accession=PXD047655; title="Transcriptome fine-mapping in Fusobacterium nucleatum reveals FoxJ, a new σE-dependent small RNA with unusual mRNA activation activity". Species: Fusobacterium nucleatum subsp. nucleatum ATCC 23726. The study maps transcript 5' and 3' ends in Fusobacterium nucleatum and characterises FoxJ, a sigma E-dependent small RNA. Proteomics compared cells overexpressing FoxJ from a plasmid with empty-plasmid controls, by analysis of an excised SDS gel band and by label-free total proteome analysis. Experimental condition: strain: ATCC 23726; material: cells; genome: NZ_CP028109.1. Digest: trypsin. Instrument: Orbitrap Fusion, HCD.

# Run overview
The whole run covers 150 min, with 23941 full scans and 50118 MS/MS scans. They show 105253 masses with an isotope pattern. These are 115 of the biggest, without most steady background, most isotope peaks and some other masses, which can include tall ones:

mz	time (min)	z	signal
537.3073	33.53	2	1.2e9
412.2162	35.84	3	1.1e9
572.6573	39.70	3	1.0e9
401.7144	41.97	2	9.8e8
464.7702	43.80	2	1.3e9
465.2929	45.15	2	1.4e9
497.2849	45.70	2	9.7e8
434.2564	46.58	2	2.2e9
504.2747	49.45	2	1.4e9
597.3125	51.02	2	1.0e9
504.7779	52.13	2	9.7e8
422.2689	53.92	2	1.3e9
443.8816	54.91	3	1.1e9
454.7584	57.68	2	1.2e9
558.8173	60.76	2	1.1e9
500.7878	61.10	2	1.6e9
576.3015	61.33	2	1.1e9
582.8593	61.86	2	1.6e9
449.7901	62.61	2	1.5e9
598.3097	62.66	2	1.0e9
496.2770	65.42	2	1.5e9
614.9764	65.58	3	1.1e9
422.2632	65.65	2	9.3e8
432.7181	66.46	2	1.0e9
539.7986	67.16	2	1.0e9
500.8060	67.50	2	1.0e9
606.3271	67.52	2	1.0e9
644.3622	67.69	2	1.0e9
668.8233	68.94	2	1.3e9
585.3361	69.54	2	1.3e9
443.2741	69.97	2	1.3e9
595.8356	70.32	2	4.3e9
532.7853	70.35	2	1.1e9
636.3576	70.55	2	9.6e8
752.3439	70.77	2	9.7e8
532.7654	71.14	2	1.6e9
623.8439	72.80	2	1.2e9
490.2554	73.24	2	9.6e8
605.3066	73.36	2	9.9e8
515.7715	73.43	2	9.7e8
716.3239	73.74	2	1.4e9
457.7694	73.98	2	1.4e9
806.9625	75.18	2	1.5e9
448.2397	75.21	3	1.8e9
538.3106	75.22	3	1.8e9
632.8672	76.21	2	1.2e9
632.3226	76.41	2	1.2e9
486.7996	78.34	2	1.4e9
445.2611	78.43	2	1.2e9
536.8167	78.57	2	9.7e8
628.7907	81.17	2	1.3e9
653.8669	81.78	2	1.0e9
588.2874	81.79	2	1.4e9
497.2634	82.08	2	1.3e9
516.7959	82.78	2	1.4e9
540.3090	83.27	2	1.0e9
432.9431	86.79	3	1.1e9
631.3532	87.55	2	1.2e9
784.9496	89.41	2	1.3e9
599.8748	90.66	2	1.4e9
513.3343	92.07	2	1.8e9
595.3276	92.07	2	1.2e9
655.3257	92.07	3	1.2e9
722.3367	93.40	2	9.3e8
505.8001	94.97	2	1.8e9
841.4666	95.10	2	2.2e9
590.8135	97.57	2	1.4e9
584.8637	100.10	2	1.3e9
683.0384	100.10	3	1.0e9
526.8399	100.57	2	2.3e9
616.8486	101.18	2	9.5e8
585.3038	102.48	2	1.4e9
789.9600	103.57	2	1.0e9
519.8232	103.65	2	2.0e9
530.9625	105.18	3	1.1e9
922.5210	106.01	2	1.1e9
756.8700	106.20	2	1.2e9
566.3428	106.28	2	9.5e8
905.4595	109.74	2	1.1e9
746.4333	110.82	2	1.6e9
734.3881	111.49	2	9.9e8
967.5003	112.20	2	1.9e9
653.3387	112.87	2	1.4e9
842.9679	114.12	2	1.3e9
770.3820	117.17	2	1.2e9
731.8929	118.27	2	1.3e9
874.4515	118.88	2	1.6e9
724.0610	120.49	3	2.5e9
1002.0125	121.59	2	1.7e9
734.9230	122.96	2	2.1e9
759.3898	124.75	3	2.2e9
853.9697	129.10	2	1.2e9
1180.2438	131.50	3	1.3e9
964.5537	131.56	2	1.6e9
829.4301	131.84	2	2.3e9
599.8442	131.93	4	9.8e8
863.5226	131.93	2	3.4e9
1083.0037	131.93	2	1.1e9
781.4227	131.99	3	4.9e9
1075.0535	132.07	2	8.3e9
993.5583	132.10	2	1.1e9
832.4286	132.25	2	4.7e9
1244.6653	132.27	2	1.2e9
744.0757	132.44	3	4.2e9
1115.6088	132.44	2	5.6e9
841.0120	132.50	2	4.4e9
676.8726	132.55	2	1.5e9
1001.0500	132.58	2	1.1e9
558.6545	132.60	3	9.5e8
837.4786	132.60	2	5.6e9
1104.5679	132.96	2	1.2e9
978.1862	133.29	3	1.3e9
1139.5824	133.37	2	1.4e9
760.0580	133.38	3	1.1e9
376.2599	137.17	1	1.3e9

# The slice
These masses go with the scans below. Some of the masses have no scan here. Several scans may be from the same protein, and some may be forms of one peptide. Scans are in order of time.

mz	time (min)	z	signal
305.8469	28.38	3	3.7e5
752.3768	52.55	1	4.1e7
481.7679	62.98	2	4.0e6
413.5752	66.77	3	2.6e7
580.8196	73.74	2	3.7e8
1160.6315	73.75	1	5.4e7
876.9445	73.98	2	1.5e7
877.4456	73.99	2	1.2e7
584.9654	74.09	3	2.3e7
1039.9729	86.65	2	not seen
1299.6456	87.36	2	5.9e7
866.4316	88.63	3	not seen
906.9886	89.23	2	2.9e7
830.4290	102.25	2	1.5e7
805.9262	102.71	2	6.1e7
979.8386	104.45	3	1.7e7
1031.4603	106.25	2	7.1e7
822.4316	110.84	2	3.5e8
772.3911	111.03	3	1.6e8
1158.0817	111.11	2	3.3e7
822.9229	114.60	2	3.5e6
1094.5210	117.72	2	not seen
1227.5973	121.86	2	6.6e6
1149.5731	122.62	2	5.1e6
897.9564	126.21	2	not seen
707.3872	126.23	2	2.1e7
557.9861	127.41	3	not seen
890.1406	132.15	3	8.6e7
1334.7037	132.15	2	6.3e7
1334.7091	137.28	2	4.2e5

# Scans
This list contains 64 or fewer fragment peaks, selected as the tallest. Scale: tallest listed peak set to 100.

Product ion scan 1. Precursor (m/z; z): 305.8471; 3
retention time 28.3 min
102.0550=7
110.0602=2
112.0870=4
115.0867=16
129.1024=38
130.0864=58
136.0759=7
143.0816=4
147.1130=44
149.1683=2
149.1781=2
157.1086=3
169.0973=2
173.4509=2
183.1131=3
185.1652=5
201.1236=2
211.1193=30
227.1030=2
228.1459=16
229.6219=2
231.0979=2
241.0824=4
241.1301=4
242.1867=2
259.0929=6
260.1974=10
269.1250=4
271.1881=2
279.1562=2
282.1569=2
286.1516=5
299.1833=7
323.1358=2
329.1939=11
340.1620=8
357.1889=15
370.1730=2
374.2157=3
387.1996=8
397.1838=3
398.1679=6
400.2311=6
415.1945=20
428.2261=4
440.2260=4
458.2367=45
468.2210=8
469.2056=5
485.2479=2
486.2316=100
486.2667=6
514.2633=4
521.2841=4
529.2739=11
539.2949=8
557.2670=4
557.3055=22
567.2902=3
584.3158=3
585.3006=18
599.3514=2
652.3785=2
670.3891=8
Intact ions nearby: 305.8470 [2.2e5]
Labelled peaks:
147.1130 → y1
260.1974 → y2
228.1459 → b2
357.1889 → b3
486.2316 → b4
129.1024 → y1-H2O
130.0864 → y1-NH3
242.1867 → y2-H2O
211.1193 → b2-NH3
340.1620 → b3-NH3
468.2210 → b4-H2O
469.2056 → b4-NH3
329.1939 → a3
458.2367 → a4
231.0979 → EE-CO internal
241.0824 → EE-H2O internal
259.0929 → EE internal
102.0550 → imm E
112.0870 → imm R-NH3
Best hit: RAEELGIK, 0.85; or something unlisted, 0.15
Source protein: 3-deoxy-D-manno-octulosonate 8-phosphate phosphatase, YrbI family (kdsC, D5RAY2)

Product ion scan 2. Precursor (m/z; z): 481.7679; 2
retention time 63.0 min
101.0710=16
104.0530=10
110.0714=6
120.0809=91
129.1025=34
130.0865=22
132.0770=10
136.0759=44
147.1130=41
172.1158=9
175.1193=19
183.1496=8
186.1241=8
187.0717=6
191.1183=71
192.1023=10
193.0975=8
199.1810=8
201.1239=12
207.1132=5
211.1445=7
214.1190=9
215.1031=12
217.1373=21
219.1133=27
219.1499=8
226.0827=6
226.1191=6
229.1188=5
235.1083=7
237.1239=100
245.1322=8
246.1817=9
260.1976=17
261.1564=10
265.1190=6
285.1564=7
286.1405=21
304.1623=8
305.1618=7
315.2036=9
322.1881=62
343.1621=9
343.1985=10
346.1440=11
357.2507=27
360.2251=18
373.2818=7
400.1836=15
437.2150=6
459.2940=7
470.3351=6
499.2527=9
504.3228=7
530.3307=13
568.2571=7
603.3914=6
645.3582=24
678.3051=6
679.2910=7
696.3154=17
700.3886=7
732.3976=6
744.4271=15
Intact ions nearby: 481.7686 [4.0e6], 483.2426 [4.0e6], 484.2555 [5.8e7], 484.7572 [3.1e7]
Labelled peaks:
147.1130 → y1
246.1817 → y2
360.2251 → y3
459.2940 → y4
530.3307 → y5
645.3582 → y6
744.4271 → y7
219.1133 → b2
129.1025 → y1-H2O
130.0865 → y1-NH3
343.1985 → y3-NH3
191.1183 → a2
285.1564 → AVN internal
286.1405 → VDA internal
400.1836 → DAVN internal
120.0809 → imm F
Best hit: AFVDAVNVK, 0.99
Source protein: Electron transfer flavoprotein FAD-binding domain protein (etfA, D5REL1)

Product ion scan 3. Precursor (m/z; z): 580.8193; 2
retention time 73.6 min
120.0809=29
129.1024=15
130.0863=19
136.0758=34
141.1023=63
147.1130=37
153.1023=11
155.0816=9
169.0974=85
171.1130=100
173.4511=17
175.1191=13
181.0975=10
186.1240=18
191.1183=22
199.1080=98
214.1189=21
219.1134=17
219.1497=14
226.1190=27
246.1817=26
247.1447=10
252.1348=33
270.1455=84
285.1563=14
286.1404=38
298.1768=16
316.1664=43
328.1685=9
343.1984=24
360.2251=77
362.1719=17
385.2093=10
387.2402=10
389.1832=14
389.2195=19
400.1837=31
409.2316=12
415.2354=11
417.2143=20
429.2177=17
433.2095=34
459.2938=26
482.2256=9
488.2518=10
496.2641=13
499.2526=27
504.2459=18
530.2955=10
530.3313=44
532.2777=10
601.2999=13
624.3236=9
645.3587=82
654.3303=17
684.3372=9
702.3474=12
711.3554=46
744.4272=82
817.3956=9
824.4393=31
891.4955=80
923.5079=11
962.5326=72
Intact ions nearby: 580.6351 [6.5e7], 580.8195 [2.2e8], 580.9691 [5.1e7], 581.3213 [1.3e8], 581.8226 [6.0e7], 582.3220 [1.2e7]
Compared with scan 2, the neutral mass is about 198.10 Da heavier. Shared peaks include that scan's y1, y2, y3, y4, y5, y6 and y7. Moved by the same mass: scan 2's b2 to 417.2143 (b4 here).
Labelled peaks:
147.1130 → y1
246.1817 → y2
360.2251 → y3
459.2938 → y4
530.3313 → y5
645.3587 → y6
744.4272 → y7
891.4955 → y8
962.5326 → y9
530.2955 → y10^2
199.1080 → b2
270.1455 → b3
417.2143 → b4
702.3474 → b7
129.1024 → y1-H2O
130.0863 → y1-NH3
343.1984 → y3-NH3
181.0975 → b2-H2O
252.1348 → b3-H2O
684.3372 → b7-H2O
171.1130 → a2
389.2195 → a4
141.1023 → PA-CO internal
169.0974 → PA internal
186.1240 → VN-CO internal
191.1183 → AF-CO internal
214.1189 → VN internal
219.1134 → AF internal
219.1497 → FV-CO internal
247.1447 → FV internal
285.1563 → AVN internal
286.1404 → VDA internal
316.1664 → PAF internal
362.1719 → FVD internal
385.2093 → VDAV internal
400.1837 → DAVN internal
415.2354 → PAFV internal
433.2095 → AFVD internal
601.2999 → PAFVDA internal
120.0809 → imm F
Best hit: TPAFVDAVNVK, 0.99
Source protein: Electron transfer flavoprotein FAD-binding domain protein (etfA, D5REL1)

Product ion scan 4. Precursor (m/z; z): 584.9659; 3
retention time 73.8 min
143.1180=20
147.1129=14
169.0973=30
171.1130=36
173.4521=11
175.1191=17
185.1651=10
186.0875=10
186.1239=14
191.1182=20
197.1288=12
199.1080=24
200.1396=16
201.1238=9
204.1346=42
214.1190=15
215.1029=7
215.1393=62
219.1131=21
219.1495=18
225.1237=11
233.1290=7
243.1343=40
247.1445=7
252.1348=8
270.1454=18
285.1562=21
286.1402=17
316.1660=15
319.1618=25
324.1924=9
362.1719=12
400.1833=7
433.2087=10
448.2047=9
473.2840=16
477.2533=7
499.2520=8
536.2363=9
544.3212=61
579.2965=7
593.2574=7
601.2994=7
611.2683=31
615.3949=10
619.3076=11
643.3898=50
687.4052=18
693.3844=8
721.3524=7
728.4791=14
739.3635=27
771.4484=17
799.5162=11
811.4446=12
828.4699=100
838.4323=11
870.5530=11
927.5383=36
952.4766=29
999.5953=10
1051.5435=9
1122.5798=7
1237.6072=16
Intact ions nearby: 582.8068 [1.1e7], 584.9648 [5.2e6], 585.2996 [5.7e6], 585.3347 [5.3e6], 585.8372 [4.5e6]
Against scan 3, the neutral mass is about 592.25 Da heavier. Recurring here: scan 3's b2, b3 and y1. Moved by the same mass: scan 3's y2 to 838.4323 (y7 here), y3 to 952.4766 (y8 here), y4 to 1051.5435 (y9 here), y5 to 1122.5798 (y10 here), y6 to 1237.6072 (y11 here).
Labelled peaks:
147.1129 → y1
204.1346 → y2
319.1618 → y3
448.2047 → y4
611.2683 → y5
739.3635 → y6
838.4323 → y7
952.4766 → y8
1051.5435 → y9
1122.5798 → y10
1237.6072 → y11
619.3076 → y11^2
199.1080 → b2
270.1454 → b3
186.1239 → y2-H2O
593.2574 → y5-H2O
721.3524 → y6-H2O
252.1348 → b3-H2O
171.1130 → a2
579.2965 → prec-NH3^3
285.1562 → AVN internal
286.1402 → VDA internal
316.1660 → PAF internal
362.1719 → FVD internal
400.1833 → DAVN internal
433.2087 → AFVD internal
536.2363 → KYEN(deam) internal
601.2994 → PAFVDA internal
Best hit: TPAFVDAVNVKYEN(deam)GK, 0.99
Source protein: Electron transfer flavoprotein FAD-binding domain protein (etfA, D5REL1)

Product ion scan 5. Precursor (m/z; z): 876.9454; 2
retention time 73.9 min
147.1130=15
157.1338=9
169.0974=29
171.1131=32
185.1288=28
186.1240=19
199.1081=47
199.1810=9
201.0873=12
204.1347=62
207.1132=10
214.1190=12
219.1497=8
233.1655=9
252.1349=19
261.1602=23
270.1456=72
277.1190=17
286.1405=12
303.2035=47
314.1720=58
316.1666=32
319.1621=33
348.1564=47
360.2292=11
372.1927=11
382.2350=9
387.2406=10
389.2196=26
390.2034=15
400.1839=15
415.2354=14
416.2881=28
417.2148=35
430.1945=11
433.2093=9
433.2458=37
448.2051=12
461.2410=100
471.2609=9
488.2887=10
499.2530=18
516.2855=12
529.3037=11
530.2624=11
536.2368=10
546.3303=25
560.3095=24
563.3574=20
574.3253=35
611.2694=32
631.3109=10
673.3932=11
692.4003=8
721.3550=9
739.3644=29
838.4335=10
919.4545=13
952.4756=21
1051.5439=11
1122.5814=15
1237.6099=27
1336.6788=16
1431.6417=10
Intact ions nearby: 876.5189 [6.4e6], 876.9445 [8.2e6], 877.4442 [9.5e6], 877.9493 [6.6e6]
The same neutral mass as scan 4, at another charge and at about the same time. Shared peaks include that scan's y4, y5, y6, y7, y8, y9, y10 and y11.
Labelled peaks:
147.1130 → y1
204.1347 → y2
319.1621 → y3
448.2051 → y4
611.2694 → y5
739.3644 → y6
838.4335 → y7
952.4756 → y8
1051.5439 → y9
1122.5814 → y10
1237.6099 → y11
1336.6788 → y12
199.1081 → b2
270.1456 → b3
417.2148 → b4
516.2855 → b5
631.3109 → b6
186.1240 → y2-H2O
430.1945 → y4-H2O
721.3550 → y6-H2O
252.1349 → b3-H2O
171.1131 → a2
389.2196 → a4
488.2887 → a5
286.1405 → VDA internal
316.1666 → PAF internal
400.1839 → DAVN internal
415.2354 → PAFV internal
433.2093 → AFVD internal
530.2624 → PAFVD internal
536.2368 → KYEN(deam) internal
Best hit: TPAFVDAVNVKYEN(deam)GK, 0.99
Source protein: Electron transfer flavoprotein FAD-binding domain protein (etfA, D5REL1)

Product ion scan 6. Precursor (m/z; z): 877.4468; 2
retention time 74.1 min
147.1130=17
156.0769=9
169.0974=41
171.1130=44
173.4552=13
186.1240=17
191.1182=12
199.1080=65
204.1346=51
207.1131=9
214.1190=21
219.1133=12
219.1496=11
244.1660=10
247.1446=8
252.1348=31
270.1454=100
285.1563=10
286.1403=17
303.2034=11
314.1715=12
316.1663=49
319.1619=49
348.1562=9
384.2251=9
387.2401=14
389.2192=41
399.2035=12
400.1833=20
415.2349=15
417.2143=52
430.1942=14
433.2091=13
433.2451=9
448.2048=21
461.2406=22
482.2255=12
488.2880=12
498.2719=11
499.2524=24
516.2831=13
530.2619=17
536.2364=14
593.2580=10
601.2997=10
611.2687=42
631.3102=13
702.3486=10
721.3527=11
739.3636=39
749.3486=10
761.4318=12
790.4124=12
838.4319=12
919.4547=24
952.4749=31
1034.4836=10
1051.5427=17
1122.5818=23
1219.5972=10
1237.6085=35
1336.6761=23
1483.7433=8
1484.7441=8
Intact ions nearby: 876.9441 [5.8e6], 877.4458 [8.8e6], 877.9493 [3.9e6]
Labelled peaks:
147.1130 → y1
204.1346 → y2
319.1619 → y3
448.2048 → y4
611.2687 → y5
739.3636 → y6
838.4319 → y7
952.4749 → y8
1051.5427 → y9
1122.5818 → y10
1237.6085 → y11
1336.6761 → y12
1483.7433 → y13
199.1080 → b2
270.1454 → b3
417.2143 → b4
516.2831 → b5
631.3102 → b6
702.3486 → b7
186.1240 → y2-H2O
430.1942 → y4-H2O
593.2580 → y5-H2O
721.3527 → y6-H2O
1219.5972 → y11-H2O
252.1348 → b3-H2O
399.2035 → b4-H2O
498.2719 → b5-H2O
171.1130 → a2
389.2192 → a4
488.2880 → a5
169.0974 → PA internal
191.1182 → AF-CO internal
214.1190 → VN internal
219.1133 → AF internal
219.1496 → FV-CO internal
247.1446 → FV internal
285.1563 → AVN internal
286.1403 → VDA internal
316.1663 → PAF internal
384.2251 → AVNV internal
400.1833 → DAVN internal
415.2349 → PAFV internal
433.2091 → AFVD internal
530.2619 → PAFVD internal
536.2364 → KYEN(deam) internal
601.2997 → PAFVDA internal
1484.7441 → y13 13C
Best hit: TPAFVDAVNVKYEN(deam)GK picked at isotope +1, 0.90
Source protein: Electron transfer flavoprotein FAD-binding domain protein (etfA, D5REL1)

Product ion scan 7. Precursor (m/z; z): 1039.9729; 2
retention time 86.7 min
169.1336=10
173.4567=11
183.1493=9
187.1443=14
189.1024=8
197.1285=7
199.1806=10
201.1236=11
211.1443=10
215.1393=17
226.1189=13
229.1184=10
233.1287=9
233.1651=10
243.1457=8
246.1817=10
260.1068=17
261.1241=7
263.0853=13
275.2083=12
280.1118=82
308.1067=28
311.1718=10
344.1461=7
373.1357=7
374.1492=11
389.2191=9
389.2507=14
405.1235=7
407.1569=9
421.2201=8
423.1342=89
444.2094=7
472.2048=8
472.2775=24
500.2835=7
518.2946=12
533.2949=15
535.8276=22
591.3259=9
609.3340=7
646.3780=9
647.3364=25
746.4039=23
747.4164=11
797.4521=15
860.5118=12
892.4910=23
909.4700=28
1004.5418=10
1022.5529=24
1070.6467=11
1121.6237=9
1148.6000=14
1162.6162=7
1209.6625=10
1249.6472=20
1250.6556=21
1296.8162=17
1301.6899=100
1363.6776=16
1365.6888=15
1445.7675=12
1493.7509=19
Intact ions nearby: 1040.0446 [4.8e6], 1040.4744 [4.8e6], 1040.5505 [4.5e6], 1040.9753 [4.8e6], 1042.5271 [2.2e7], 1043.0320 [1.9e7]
Labelled peaks:
275.2083 → y2
389.2507 → y3
518.2946 → y4
647.3364 → y5
746.4039 → y6
909.4700 → y7
1022.5529 → y8
1121.6237 → y9
1250.6556 → y10
1365.6888 → y11
1493.7509 → y13
308.1067 → b2
423.1342 → b3
500.2835 → y4-H2O
1004.5418 → y8-H2O
405.1235 → b3-H2O
280.1118 → a2
201.1236 → EV-CO internal
229.1184 → EV internal
243.1457 → NK internal
344.1461 → DEV internal
373.1357 → EEN internal
407.1569 → DYGA internal
472.2048 → VEEN internal
Best hit: C(cam)FDYGADEVLYVEENKK, 0.99
Source protein: Electron transfer flavoprotein FAD-binding domain protein (etfA, D5REL1)
Probably mixed in: AVGDTLANQGLFPSVHPEVK, charge 2, m/z 1040.05; its peaks: y2 246.1817, b5 444.2094, y4 472.2775, y5 609.3340, y8 892.4910, y11 1209.6625

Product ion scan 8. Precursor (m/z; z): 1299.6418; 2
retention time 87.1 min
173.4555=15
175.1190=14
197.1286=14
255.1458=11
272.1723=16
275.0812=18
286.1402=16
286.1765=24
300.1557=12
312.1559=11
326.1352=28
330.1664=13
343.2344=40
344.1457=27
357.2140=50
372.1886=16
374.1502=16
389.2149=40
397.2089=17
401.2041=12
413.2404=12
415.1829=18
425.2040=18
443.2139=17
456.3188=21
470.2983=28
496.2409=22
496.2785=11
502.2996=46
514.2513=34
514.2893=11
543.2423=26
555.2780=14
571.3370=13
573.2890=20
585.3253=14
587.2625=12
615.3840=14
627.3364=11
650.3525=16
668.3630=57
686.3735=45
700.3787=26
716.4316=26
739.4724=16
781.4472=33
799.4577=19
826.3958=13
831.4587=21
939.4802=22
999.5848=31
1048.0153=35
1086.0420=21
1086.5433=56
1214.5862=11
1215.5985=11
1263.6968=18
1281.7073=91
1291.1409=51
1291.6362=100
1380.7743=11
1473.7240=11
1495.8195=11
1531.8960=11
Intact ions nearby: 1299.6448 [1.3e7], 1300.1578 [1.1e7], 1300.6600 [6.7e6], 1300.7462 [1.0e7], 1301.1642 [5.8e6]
Labelled peaks:
175.1190 → y1
272.1723 → y2
571.3370 → y4
700.3787 → y5
255.1458 → y2-NH3
Best hit: QLADVC(cam)GGVVGATRPATEDEWIPR picked at isotope +1, 0.50; or something unlisted, 0.50
Source protein: Electron transfer flavoprotein FAD-binding domain protein (etfA, D5REL1), if the peptide is right

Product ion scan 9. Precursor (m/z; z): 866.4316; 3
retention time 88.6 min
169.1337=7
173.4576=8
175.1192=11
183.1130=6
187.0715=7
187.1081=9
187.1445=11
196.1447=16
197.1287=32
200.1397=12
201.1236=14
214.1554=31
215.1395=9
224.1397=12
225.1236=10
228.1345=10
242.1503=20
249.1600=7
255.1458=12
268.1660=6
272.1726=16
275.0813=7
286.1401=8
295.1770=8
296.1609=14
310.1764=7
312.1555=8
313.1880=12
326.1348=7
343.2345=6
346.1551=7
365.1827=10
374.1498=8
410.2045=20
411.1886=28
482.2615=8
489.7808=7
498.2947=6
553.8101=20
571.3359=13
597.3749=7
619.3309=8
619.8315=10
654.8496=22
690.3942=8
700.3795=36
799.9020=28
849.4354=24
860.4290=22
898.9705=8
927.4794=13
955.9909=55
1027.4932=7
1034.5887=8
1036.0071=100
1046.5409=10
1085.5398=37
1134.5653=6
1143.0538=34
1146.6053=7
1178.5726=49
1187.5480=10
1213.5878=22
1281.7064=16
Labelled peaks:
175.1192 → y1
272.1726 → y2
571.3359 → y4
700.3795 → y5
1213.5878 → y10
799.9020 → y14^2
849.4354 → y15^2
898.9705 → y16^2
927.4794 → y17^2
955.9909 → y18^2
1036.0071 → y19^2
1085.5398 → y20^2
1143.0538 → y21^2
1178.5726 → y22^2
242.1503 → b2
313.1880 → b3
255.1458 → y2-NH3
1027.4932 → y8-H2O
224.1397 → b2-H2O
225.1236 → b2-NH3
295.1770 → b3-H2O
296.1609 → b3-NH3
410.2045 → b4-H2O
411.1886 → b4-NH3
214.1554 → a2
860.4290 → prec-H2O^3
187.0715 → AD internal
228.1345 → VGA internal
275.0813 → C(cam)GG internal
286.1401 → ADV internal
374.1498 → VC(cam)GG internal
Best hit: QLADVC(cam)GGVVGATRPATEDEWIPR, 0.99
Source protein: Electron transfer flavoprotein FAD-binding domain protein (etfA, D5REL1)

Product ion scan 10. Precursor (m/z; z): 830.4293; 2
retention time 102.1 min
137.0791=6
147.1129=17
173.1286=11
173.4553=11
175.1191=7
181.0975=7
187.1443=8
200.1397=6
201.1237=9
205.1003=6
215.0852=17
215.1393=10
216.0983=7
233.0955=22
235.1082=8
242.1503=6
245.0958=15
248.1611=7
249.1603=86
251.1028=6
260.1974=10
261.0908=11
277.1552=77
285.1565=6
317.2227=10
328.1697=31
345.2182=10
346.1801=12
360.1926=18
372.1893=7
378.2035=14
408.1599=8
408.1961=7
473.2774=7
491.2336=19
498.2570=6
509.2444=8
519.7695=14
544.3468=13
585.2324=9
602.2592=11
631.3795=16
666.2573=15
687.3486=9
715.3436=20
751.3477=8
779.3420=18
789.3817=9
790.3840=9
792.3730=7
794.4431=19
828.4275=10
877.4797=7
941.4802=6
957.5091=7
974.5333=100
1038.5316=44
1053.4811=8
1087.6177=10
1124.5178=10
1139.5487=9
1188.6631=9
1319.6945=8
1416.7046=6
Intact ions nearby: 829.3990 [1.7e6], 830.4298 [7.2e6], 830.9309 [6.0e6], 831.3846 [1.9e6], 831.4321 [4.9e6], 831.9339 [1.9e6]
Labelled peaks:
147.1129 → y1
260.1974 → y2
544.3468 → y5
631.3795 → y6
794.4431 → y7
941.4802 → y8
1038.5316 → y9
519.7695 → y9^2
277.1552 → b2
408.1961 → b3
509.2444 → b4
877.4797 → y8-CH4SO
974.5333 → y9-CH4SO
1087.6177 → y10-CH4SO
1188.6631 → y11-CH4SO
491.2336 → b4-H2O
249.1603 → a2
285.1565 → GNI internal
328.1697 → LMT-H2O internal
346.1801 → LMT internal
372.1893 → SGNI internal
408.1599 → PM(ox)Y internal
666.2573 → PM(ox)YSGN internal
Best hit: YLMTLPM(ox)YSGNILK, 0.99
Source protein: Electron transfer flavoprotein FAD-binding domain protein (etfA, D5REL1)

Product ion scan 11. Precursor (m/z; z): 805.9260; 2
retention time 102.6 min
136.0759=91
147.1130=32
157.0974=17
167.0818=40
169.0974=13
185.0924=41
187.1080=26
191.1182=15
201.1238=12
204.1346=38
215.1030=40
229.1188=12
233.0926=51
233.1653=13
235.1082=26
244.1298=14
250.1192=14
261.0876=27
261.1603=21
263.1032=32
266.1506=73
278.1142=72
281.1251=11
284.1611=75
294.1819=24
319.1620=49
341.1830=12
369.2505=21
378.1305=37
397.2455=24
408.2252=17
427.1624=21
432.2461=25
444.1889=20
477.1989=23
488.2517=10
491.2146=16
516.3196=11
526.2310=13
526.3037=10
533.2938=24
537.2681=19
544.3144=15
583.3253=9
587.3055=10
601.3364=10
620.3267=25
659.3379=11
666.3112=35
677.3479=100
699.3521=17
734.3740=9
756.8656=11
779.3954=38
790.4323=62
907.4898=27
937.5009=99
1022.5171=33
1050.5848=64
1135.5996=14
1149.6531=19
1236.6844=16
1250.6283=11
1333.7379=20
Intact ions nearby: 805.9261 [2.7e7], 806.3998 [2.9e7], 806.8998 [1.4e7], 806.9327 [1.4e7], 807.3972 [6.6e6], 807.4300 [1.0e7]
Labelled peaks:
147.1130 → y1
204.1346 → y2
319.1620 → y3
432.2461 → y4
533.2938 → y5
620.3267 → y6
677.3479 → y7
790.4323 → y8
937.5009 → y9
1050.5848 → y10
1149.6531 → y11
1236.6844 → y12
1333.7379 → y13
278.1142 → b2
187.1080 → y2-NH3
659.3379 → y7-H2O
261.0876 → b2-NH3
444.1889 → b4-H2O
250.1192 → a2
157.0974 → PS-CO internal
167.0818 → PS-H2O internal
185.0924 → PS internal
201.1238 → IN(deam)-CO internal
229.1188 → IN(deam) internal
233.1653 → IF-CO internal
261.1603 → IF internal
266.1506 → PSV-H2O internal
284.1611 → PSV internal
397.2455 → PSVI internal
544.3144 → PSVIF internal
136.0759 → imm Y
Best hit: YNPSVIFLGSTIN(deam)GK, 0.85; or YNPSVIFLGSTLN(deam)GK, 0.15
These differ only by I and L, which have the same mass.
Source protein: Electron transfer flavoprotein FAD-binding domain protein (etfA, D5REL1)

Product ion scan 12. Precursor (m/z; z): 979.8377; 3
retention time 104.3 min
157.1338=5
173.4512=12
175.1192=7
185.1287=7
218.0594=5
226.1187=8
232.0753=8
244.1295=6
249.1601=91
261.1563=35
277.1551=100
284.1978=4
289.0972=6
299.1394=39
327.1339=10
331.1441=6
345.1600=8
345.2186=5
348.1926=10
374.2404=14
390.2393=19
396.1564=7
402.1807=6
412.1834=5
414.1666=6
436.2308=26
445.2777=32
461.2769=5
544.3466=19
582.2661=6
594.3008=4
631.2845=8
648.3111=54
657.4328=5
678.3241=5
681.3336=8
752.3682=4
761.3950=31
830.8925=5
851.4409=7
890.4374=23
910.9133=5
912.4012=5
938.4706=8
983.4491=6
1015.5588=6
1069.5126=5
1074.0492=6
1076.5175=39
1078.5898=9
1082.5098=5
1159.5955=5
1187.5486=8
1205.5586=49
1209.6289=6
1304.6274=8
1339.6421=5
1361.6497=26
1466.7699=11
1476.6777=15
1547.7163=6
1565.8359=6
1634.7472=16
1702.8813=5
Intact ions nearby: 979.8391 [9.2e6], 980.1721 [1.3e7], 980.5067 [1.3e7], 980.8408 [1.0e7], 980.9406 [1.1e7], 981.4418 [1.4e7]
Labelled peaks:
261.1563 → y2
374.2404 → y3
445.2777 → y4
544.3466 → y5
657.4328 → y6
1078.5898 → y10
1209.6289 → y11
1466.7699 → y14
1565.8359 → y15
1074.0492 → y21^2
277.1551 → b2
390.2393 → b3
461.2769 → b4
678.3241 → b6
244.1295 → y2-NH3
249.1601 → a2
157.1338 → IA-CO internal
185.1287 → IA internal
218.0594 → C(cam)G internal
232.0753 → AC(cam) internal
284.1978 → IVA internal
289.0972 → AC(cam)G internal
331.1441 → C(cam)GI internal
345.1600 → IAC(cam) internal
348.1926 → YIA internal
402.1807 → IAC(cam)G internal
Best hit: LYIAC(cam)GISGATQHVSGIMGSNYIVAINK, 0.99
Source protein: Electron transfer flavoprotein FAD-binding domain protein (etfA, D5REL1)

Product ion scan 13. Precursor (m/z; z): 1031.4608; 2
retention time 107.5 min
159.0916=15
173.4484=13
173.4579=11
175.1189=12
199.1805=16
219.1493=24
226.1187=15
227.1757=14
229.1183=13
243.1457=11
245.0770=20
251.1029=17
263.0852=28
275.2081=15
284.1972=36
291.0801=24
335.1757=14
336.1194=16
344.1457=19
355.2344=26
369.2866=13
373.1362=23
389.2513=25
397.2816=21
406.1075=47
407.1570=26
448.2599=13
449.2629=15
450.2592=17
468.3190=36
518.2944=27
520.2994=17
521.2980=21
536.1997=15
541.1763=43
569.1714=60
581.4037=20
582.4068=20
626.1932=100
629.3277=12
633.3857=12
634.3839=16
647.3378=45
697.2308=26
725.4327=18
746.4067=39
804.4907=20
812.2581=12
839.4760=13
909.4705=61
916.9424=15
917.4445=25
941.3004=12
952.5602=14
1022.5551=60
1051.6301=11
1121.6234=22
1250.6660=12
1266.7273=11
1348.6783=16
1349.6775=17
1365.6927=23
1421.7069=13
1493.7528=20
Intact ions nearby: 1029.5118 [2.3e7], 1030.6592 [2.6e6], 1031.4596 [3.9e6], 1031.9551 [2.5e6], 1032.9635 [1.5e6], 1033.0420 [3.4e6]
Relative to scan 7, the neutral mass is about 17.02 Da lighter. The peaks in common include scan 7's y5, y6, y7, y8, y9, y10, y11 and y13. Shifted by that mass: that scan's b2 to 291.0801, b3 to 406.1075.
Labelled peaks:
275.2081 → y2
389.2513 → y3
518.2944 → y4
647.3378 → y5
746.4067 → y6
909.4705 → y7
1022.5551 → y8
1121.6234 → y9
1250.6660 → y10
1365.6927 → y11
1493.7528 → y13
291.0801 → b2
406.1075 → b3
569.1714 → b4
626.1932 → b5
697.2308 → b6
812.2581 → b7
941.3004 → b8
629.3277 → y5-H2O
1348.6783 → y11-NH3
263.0852 → a2
541.1763 → a4
229.1183 → EV internal
243.1457 → NK internal
245.0770 → DE internal
336.1194 → DYG internal
344.1457 → DEV internal
373.1362 → EEN internal
407.1570 → DYGA internal
1349.6775 → y11-NH3 13C
Best hit: C(pyrocam)FDYGADEVLYVEENKK, 0.75; or something unlisted, 0.25
Source protein: Electron transfer flavoprotein FAD-binding domain protein (etfA, D5REL1), if the peptide is right

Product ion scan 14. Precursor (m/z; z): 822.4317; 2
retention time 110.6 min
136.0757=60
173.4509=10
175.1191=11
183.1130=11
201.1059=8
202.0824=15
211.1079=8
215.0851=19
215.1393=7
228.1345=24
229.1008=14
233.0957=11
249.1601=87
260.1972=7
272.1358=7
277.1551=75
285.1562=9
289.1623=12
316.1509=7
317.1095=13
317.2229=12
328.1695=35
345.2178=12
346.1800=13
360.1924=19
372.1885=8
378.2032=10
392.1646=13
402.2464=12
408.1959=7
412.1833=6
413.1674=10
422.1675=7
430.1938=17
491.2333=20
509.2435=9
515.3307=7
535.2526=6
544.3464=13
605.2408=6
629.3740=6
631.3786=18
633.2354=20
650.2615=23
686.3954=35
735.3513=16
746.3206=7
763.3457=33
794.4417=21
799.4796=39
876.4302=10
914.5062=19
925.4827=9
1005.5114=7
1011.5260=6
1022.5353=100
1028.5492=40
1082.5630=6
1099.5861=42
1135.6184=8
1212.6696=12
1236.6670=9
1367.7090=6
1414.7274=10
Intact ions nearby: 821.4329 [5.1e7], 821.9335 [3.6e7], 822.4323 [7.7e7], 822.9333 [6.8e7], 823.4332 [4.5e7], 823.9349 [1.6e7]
Relative to scan 10, this peptide measures about 16.00 Da lighter. Shared peaks include that scan's b2, b3, b4, y2, y5, y6 and y7. Moved by the same mass: that scan's y8 to 925.4827, y9 to 1022.5353.
Labelled peaks:
260.1972 → y2
544.3464 → y5
631.3786 → y6
794.4417 → y7
925.4827 → y8
1022.5353 → y9
1135.6184 → y10
1236.6670 → y11
1367.7090 → y12
277.1551 → b2
408.1959 → b3
509.2435 → b4
1005.5114 → y9-NH3
491.2333 → b4-H2O
249.1601 → a2
285.1562 → GNI internal
328.1695 → LMT-H2O internal
346.1800 → LMT internal
372.1885 → SGNI internal
392.1646 → PMY internal
422.1675 → YSGN internal
650.2615 → PMYSGN internal
136.0757 → imm Y
Best hit: YLMTLPMYSGNILK, 0.99
Source protein: Electron transfer flavoprotein FAD-binding domain protein (etfA, D5REL1)

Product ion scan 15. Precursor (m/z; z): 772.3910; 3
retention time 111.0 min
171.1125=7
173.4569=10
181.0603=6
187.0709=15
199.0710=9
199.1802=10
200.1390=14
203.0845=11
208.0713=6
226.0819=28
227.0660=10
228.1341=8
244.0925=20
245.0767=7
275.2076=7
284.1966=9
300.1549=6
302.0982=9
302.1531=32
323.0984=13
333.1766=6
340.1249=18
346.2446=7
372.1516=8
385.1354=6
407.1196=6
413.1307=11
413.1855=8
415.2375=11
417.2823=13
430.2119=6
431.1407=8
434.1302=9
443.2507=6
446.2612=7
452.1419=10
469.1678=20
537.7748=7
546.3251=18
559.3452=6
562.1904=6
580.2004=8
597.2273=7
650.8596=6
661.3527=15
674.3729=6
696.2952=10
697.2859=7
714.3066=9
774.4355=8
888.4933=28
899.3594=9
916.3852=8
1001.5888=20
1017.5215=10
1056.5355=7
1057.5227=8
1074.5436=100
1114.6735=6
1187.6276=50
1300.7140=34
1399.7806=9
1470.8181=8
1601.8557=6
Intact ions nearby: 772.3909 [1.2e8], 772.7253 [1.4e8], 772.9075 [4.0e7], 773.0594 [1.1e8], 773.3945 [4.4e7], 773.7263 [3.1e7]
Labelled peaks:
275.2076 → y2
346.2446 → y3
417.2823 → y4
546.3251 → y5
661.3527 → y6
774.4355 → y7
1017.5215 → y9
1074.5436 → y10
537.7748 → y10^2
1187.6276 → y11
1300.7140 → y12
650.8596 → y12^2
1399.7806 → y13
1470.8181 → y14
1601.8557 → y15
244.0925 → b2
714.3066 → b6
916.3852 → b8
1056.5355 → y10-H2O
1057.5227 → y10-NH3
226.0819 → b2-H2O
227.0660 → b2-NH3
340.1249 → b3-H2O
469.1678 → b4-H2O
597.2273 → b5-H2O
696.2952 → b6-H2O
697.2859 → b6-NH3
899.3594 → b8-NH3
171.1125 → AV internal
187.0709 → GE internal
200.1390 → AK internal
203.0845 → MA internal
228.1341 → QV internal
245.0767 → DE internal
284.1966 → AVL internal
300.1549 → IGE internal
302.1531 → VMA internal
372.1516 → NEQ internal
415.2375 → MAVL internal
430.2119 → QVMA internal
Best hit: ENNEQVMAVLIGENLDEAAKK, 0.99
Source protein: Electron transfer flavoprotein FAD-binding domain protein (etfA, D5REL1)

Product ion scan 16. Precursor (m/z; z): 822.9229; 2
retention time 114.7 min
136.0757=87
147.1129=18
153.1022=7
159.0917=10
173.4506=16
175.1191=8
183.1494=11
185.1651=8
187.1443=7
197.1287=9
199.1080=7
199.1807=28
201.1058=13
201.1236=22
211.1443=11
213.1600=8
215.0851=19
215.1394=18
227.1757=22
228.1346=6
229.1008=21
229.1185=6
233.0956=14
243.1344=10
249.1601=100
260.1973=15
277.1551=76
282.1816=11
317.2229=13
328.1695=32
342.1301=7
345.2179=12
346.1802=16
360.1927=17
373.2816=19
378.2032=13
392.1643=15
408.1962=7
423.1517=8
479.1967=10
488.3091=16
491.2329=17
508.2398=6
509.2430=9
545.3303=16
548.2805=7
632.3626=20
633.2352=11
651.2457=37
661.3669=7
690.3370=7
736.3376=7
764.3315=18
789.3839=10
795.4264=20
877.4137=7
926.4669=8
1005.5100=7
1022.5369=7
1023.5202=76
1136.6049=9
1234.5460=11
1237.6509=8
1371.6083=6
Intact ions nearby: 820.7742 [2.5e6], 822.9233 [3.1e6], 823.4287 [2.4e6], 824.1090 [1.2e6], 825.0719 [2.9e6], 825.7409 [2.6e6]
Against scan 14, the neutral mass is about 0.98 Da heavier. Recurring here: that scan's b2, b3, b4 and y2. Moved by the same mass: scan 14's y5 to 545.3303, y6 to 632.3626, y7 to 795.4264, y8 to 926.4669, y9 to 1023.5202.
Labelled peaks:
147.1129 → y1
260.1973 → y2
373.2816 → y3
488.3091 → y4
545.3303 → y5
632.3626 → y6
795.4264 → y7
926.4669 → y8
1023.5202 → y9
1136.6049 → y10
1237.6509 → y11
277.1551 → b2
408.1962 → b3
509.2430 → b4
1005.5100 → y9-H2O
491.2329 → b4-H2O
249.1601 → a2
183.1494 → LP-CO internal
187.1443 → TL-CO internal
197.1287 → TL-H2O internal
199.1807 → IL-CO internal
201.1058 → PM-CO internal
201.1236 → N(deam)I-CO internal
211.1443 → LP internal
215.0851 → MT-H2O internal
215.1394 → TL internal
227.1757 → IL internal
229.1008 → PM internal
229.1185 → N(deam)I internal
233.0956 → MT internal
328.1695 → LMT-H2O internal
346.1802 → LMT internal
392.1643 → PMY internal
423.1517 → YSGN(deam) internal
479.1967 → PMYS internal
651.2457 → PMYSGN(deam) internal
136.0757 → imm Y
Best hit: YLMTLPMYSGN(deam)ILK, 0.99
Source protein: Electron transfer flavoprotein FAD-binding domain protein (etfA, D5REL1)

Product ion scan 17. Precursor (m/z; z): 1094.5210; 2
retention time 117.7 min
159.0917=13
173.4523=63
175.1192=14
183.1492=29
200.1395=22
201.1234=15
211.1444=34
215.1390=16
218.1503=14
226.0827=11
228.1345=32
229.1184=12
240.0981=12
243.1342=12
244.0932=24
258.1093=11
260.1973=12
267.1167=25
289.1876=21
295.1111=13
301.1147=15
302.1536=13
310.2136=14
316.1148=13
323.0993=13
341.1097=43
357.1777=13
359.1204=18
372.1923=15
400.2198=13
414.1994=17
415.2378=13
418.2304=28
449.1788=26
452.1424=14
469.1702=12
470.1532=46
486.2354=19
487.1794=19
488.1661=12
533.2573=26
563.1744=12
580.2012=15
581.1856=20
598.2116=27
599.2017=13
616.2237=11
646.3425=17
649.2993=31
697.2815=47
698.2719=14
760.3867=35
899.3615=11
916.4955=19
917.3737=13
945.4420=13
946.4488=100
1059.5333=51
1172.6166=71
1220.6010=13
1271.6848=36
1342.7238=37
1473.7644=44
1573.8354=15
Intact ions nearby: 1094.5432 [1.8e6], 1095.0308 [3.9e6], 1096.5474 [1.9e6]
Labelled peaks:
218.1503 → y2
289.1876 → y3
418.2304 → y4
533.2573 → y5
646.3425 → y6
760.3867 → y7
946.4488 → y9
1059.5333 → y10
1172.6166 → y11
1271.6848 → y12
1342.7238 → y13
1473.7644 → y14
244.0932 → b2
359.1204 → b3
488.1661 → b4
616.2237 → b5
917.3737 → b8
200.1395 → y2-H2O
201.1234 → y2-NH3
400.2198 → y4-H2O
226.0827 → b2-H2O
341.1097 → b3-H2O
470.1532 → b4-H2O
598.2116 → b5-H2O
599.2017 → b5-NH3
697.2815 → b6-H2O
899.3615 → b8-H2O
228.1345 → QV internal
229.1184 → LD internal
240.0981 → EQ-H2O internal
258.1093 → EQ internal
301.1147 → GEN internal
302.1536 → VMA internal
316.1148 → DEA internal
357.1777 → EQV internal
414.1994 → IGEN internal
415.2378 → MAVL internal
487.1794 → NN(deam)EQ internal
Best hit: ENN(deam)EQVMAVLIGENLDEAAK, 0.98
Source protein: Electron transfer flavoprotein FAD-binding domain protein (etfA, D5REL1)

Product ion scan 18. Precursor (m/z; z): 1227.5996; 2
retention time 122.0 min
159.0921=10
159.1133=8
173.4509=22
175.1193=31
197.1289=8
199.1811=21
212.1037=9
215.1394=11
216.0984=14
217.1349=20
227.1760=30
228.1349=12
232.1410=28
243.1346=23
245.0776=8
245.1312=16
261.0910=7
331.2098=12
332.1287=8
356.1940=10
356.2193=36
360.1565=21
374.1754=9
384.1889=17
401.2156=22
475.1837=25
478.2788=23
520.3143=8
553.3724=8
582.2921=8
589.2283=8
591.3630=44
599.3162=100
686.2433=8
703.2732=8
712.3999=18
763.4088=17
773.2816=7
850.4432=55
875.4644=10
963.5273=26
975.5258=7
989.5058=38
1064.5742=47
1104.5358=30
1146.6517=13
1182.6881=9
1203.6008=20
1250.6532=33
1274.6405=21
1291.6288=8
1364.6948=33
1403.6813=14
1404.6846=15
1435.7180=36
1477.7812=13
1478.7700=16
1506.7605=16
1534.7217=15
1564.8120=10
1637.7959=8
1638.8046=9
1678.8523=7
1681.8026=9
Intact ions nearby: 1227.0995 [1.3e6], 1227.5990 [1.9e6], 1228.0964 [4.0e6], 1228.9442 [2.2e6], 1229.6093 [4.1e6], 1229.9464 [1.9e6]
Labelled peaks: -
Best hit: unknown

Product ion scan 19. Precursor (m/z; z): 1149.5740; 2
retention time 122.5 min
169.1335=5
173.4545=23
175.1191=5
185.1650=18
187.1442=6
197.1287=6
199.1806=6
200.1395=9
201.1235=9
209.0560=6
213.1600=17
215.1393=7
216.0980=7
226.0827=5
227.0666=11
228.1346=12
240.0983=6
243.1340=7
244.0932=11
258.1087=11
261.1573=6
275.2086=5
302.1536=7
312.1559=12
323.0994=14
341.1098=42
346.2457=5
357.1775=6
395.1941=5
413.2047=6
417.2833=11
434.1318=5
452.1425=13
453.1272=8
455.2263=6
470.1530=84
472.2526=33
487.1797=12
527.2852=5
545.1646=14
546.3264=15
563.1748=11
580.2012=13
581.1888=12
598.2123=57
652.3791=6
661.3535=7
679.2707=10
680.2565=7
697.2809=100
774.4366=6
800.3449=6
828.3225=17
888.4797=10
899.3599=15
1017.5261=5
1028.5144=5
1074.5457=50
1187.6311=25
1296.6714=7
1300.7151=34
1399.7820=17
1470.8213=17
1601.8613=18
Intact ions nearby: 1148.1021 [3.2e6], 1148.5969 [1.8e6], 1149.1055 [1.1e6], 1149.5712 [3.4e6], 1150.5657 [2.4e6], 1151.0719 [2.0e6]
Labelled peaks: -
Best hit: unknown

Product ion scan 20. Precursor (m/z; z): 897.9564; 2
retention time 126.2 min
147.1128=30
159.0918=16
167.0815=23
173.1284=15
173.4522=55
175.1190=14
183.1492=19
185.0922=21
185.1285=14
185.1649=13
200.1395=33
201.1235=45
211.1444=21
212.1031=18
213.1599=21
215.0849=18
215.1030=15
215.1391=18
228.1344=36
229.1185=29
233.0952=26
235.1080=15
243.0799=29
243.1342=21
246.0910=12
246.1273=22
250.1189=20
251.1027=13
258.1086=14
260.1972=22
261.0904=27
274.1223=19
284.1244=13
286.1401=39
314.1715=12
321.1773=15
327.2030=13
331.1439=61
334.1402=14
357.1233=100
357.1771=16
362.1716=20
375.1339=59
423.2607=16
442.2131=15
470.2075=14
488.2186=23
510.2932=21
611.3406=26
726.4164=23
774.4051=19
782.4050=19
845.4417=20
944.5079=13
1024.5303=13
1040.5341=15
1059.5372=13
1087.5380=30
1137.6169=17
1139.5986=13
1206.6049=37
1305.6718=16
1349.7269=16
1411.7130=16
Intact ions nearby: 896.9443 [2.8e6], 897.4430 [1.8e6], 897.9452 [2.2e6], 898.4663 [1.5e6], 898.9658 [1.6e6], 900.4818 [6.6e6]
Labelled peaks:
147.1128 → y1
321.1773 → y3
782.4050 → y7
1024.5303 → y9
1137.6169 → y10
284.1244 → b3-H2O
Best hit: DSVQEVLEISNFISSK, 0.90
Source protein: 3-deoxy-D-manno-octulosonate 8-phosphate phosphatase, YrbI family (kdsC, D5RAY2)
Probably mixed in: EMNLVFDVAYTSYLK, charge 2, m/z 896.94; its peaks: y2 260.1972, b2 261.0904, b3 375.1339, y3 423.2607, b4 488.2186, y4 510.2932, y5 611.3406, y6 774.4051, y7 845.4417, y8 944.5079, y9 1059.5372, y10 1206.6049, y11 1305.6718

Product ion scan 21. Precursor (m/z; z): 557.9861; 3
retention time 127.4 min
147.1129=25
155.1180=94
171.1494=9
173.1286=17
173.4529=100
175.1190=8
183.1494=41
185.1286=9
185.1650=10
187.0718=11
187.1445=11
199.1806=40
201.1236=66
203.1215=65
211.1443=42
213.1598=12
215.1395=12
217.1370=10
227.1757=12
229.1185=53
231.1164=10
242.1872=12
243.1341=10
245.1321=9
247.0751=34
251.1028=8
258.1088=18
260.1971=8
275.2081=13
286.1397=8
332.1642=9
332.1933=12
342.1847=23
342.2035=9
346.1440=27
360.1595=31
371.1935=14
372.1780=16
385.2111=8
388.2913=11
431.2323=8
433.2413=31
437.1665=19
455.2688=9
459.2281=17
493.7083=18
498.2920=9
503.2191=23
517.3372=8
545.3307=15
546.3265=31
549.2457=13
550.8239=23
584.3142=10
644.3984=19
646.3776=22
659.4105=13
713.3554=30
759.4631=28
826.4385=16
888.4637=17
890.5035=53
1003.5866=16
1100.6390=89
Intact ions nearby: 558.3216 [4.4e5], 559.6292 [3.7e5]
Labelled peaks:
147.1129 → y1
275.2081 → y2
388.2913 → y3
517.3372 → y4
646.3776 → y5
759.4631 → y6
890.5035 → y7
1003.5866 → y8
1100.6390 → y9
550.8239 → y9^2
231.1164 → b2
346.1440 → b3
459.2281 → b4
203.1215 → a2
431.2323 → a4
342.1847 → PIM internal
342.2035 → DII internal
360.1595 → MDI internal
372.1780 → IEE internal
455.2688 → IPIM internal
503.2191 → MIEE internal
584.3142 → PIMIE internal
713.3554 → PIMIEE internal
Best hit: VMDIIPIMIEEIKK, 0.85; or VMDIIPLMIEEIKK, 0.15
These differ only by I and L, which have the same mass.
Source protein: Electron transfer flavoprotein FAD-binding domain protein (etfA, D5REL1)

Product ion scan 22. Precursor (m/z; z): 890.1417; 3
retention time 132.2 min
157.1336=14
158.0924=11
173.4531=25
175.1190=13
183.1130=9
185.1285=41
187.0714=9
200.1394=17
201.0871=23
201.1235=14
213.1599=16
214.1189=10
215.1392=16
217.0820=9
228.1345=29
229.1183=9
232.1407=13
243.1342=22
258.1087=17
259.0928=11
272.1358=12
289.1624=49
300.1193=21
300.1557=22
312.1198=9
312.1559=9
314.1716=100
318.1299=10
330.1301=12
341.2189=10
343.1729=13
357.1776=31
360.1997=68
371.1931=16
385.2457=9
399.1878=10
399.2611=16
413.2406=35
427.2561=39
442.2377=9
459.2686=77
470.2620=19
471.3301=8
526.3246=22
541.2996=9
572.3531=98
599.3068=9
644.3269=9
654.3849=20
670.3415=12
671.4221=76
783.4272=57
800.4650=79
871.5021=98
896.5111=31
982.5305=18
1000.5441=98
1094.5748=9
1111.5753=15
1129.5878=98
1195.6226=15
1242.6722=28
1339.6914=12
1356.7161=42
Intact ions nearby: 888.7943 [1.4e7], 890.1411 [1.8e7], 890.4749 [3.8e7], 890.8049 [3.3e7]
Labelled peaks:
175.1190 → y1
232.1407 → y2
289.1624 → y3
360.1997 → y4
459.2686 → y5
572.3531 → y6
671.4221 → y7
800.4650 → y8
871.5021 → y9
1000.5441 → y10
1129.5878 → y11
1242.6722 → y12
1356.7161 → y13
185.1285 → b2
314.1716 → b3
427.2561 → b4
526.3246 → b5
654.3849 → b6
783.4272 → b7
896.5111 → b8
158.0924 → y1-NH3
272.1358 → y3-NH3
343.1729 → y4-NH3
442.2377 → y5-NH3
982.5305 → y10-H2O
1111.5753 → y11-H2O
1339.6914 → y13-NH3
670.3415 → y13-NH3^2
1094.5748 → b10-H2O
1195.6226 → b11-H2O
157.1336 → a2
399.2611 → a4
183.1130 → IS-H2O internal
200.1394 → VQ-CO internal
201.0871 → AE internal
201.1235 → IS internal
213.1599 → IV internal
214.1189 → VN internal
215.1392 → EI-CO internal
217.0820 → SE internal
228.1345 → VQ internal
229.1183 → EV internal
243.1342 → EI internal
258.1087 → QE internal
259.0928 → EE internal
300.1193 → SET-H2O internal
300.1557 → AEV internal
312.1198 → EEA-H2O internal
318.1299 → SET internal
330.1301 → EEA internal
341.2189 → IVQ internal
357.1776 → VQE internal
371.1931 → QEI internal
413.2406 → AEIV internal
470.2620 → EIVQ internal
Best hit: IAEIVQEISETVNLEEAEVIVAGGR, 0.99
Source protein: Electron transfer flavoprotein FAD-binding domain protein (etfA, D5REL1)

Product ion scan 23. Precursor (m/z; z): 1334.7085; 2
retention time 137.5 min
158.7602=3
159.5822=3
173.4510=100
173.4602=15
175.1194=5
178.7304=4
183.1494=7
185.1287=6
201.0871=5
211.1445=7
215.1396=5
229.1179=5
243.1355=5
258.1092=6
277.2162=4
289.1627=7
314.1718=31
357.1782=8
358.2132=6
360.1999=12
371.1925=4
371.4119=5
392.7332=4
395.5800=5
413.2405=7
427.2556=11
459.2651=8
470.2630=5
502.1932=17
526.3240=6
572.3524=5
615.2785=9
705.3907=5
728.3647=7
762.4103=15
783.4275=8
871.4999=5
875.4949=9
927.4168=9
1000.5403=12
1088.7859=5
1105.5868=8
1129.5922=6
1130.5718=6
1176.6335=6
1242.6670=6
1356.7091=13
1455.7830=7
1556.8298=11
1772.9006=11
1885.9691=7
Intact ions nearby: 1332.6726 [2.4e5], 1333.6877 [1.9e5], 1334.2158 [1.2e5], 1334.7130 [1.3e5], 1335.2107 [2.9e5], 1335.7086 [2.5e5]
Same neutral mass as scan 22, at another charge, but 5 min later. The peaks in common include that scan's y4, y5, y6, y9, y10, y11, y12 and y13.
Labelled peaks:
175.1194 → y1
289.1627 → y3
360.1999 → y4
459.2651 → y5
572.3524 → y6
871.4999 → y9
1000.5403 → y10
1129.5922 → y11
1242.6670 → y12
1356.7091 → y13
1455.7830 → y14
1556.8298 → y15
1772.9006 → y17
185.1287 → b2
314.1718 → b3
427.2556 → b4
526.3240 → b5
783.4275 → b7
357.1782 → VQE internal
371.1925 → QEI internal
413.2405 → AEIV internal
470.2630 → EIVQ internal
Best hit: IAEIVQEISETVNLEEAEVIVAGGR, 0.99
Source protein: Electron transfer flavoprotein FAD-binding domain protein (etfA, D5REL1)

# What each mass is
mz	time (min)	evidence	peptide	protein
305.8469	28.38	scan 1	RAEELGIK	kdsC
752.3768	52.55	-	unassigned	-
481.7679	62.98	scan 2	AFVDAVNVK	etfA
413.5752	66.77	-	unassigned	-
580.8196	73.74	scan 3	TPAFVDAVNVK	etfA
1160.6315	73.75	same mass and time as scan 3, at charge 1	TPAFVDAVNVK	etfA
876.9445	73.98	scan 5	TPAFVDAVNVKYEN(deam)GK	etfA
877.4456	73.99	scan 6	TPAFVDAVNVKYEN(deam)GK picked at isotope +1	etfA
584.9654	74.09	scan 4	TPAFVDAVNVKYEN(deam)GK	etfA
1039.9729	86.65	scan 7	C(cam)FDYGADEVLYVEENKK	etfA
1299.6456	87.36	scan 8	QLADVC(cam)GGVVGATRPATEDEWIPR picked at isotope +1 (uncertain)	etfA, if the peptide is right
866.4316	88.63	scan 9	QLADVC(cam)GGVVGATRPATEDEWIPR	etfA
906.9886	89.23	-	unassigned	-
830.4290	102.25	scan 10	YLMTLPM(ox)YSGNILK	etfA
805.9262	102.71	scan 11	YNPSVIFLGSTIN(deam)GK	etfA
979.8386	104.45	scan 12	LYIAC(cam)GISGATQHVSGIMGSNYIVAINK	etfA
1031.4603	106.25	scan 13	C(pyrocam)FDYGADEVLYVEENKK (uncertain)	etfA, if the peptide is right
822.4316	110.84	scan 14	YLMTLPMYSGNILK	etfA
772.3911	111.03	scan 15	ENNEQVMAVLIGENLDEAAKK	etfA
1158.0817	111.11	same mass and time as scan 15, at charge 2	ENNEQVMAVLIGENLDEAAKK	etfA
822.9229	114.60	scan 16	YLMTLPMYSGN(deam)ILK	etfA
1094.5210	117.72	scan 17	ENN(deam)EQVMAVLIGENLDEAAK	etfA
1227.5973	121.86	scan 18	unassigned	-
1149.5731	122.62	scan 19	unassigned	-
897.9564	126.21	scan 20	DSVQEVLEISNFISSK	kdsC
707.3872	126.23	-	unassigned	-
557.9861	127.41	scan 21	VMDIIPIMIEEIKK	etfA
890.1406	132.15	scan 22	IAEIVQEISETVNLEEAEVIVAGGR	etfA
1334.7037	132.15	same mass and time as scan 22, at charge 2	IAEIVQEISETVNLEEAEVIVAGGR	etfA
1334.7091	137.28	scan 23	IAEIVQEISETVNLEEAEVIVAGGR	etfA

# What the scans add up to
- Scans 1 and 20: 2 peptides of 3-deoxy-D-manno-octulosonate 8-phosphate phosphatase, YrbI family (kdsC, D5RAY2). These scans cover residues 64-71 and 122-137 of its 168 residues.
- Scans 2, 3, 4, 5, 6, 7, 9, 10, 11, 12, 14, 15, 16, 17, 21, 22 and 23: 12 peptides of Electron transfer flavoprotein FAD-binding domain protein (etfA, D5REL1). These scans cover residues 33-70, 86-100, 112-141, 187-211, 224-247, 262-289 and 307-320 of its 323 residues. Scans 8 and 13 may belong here too.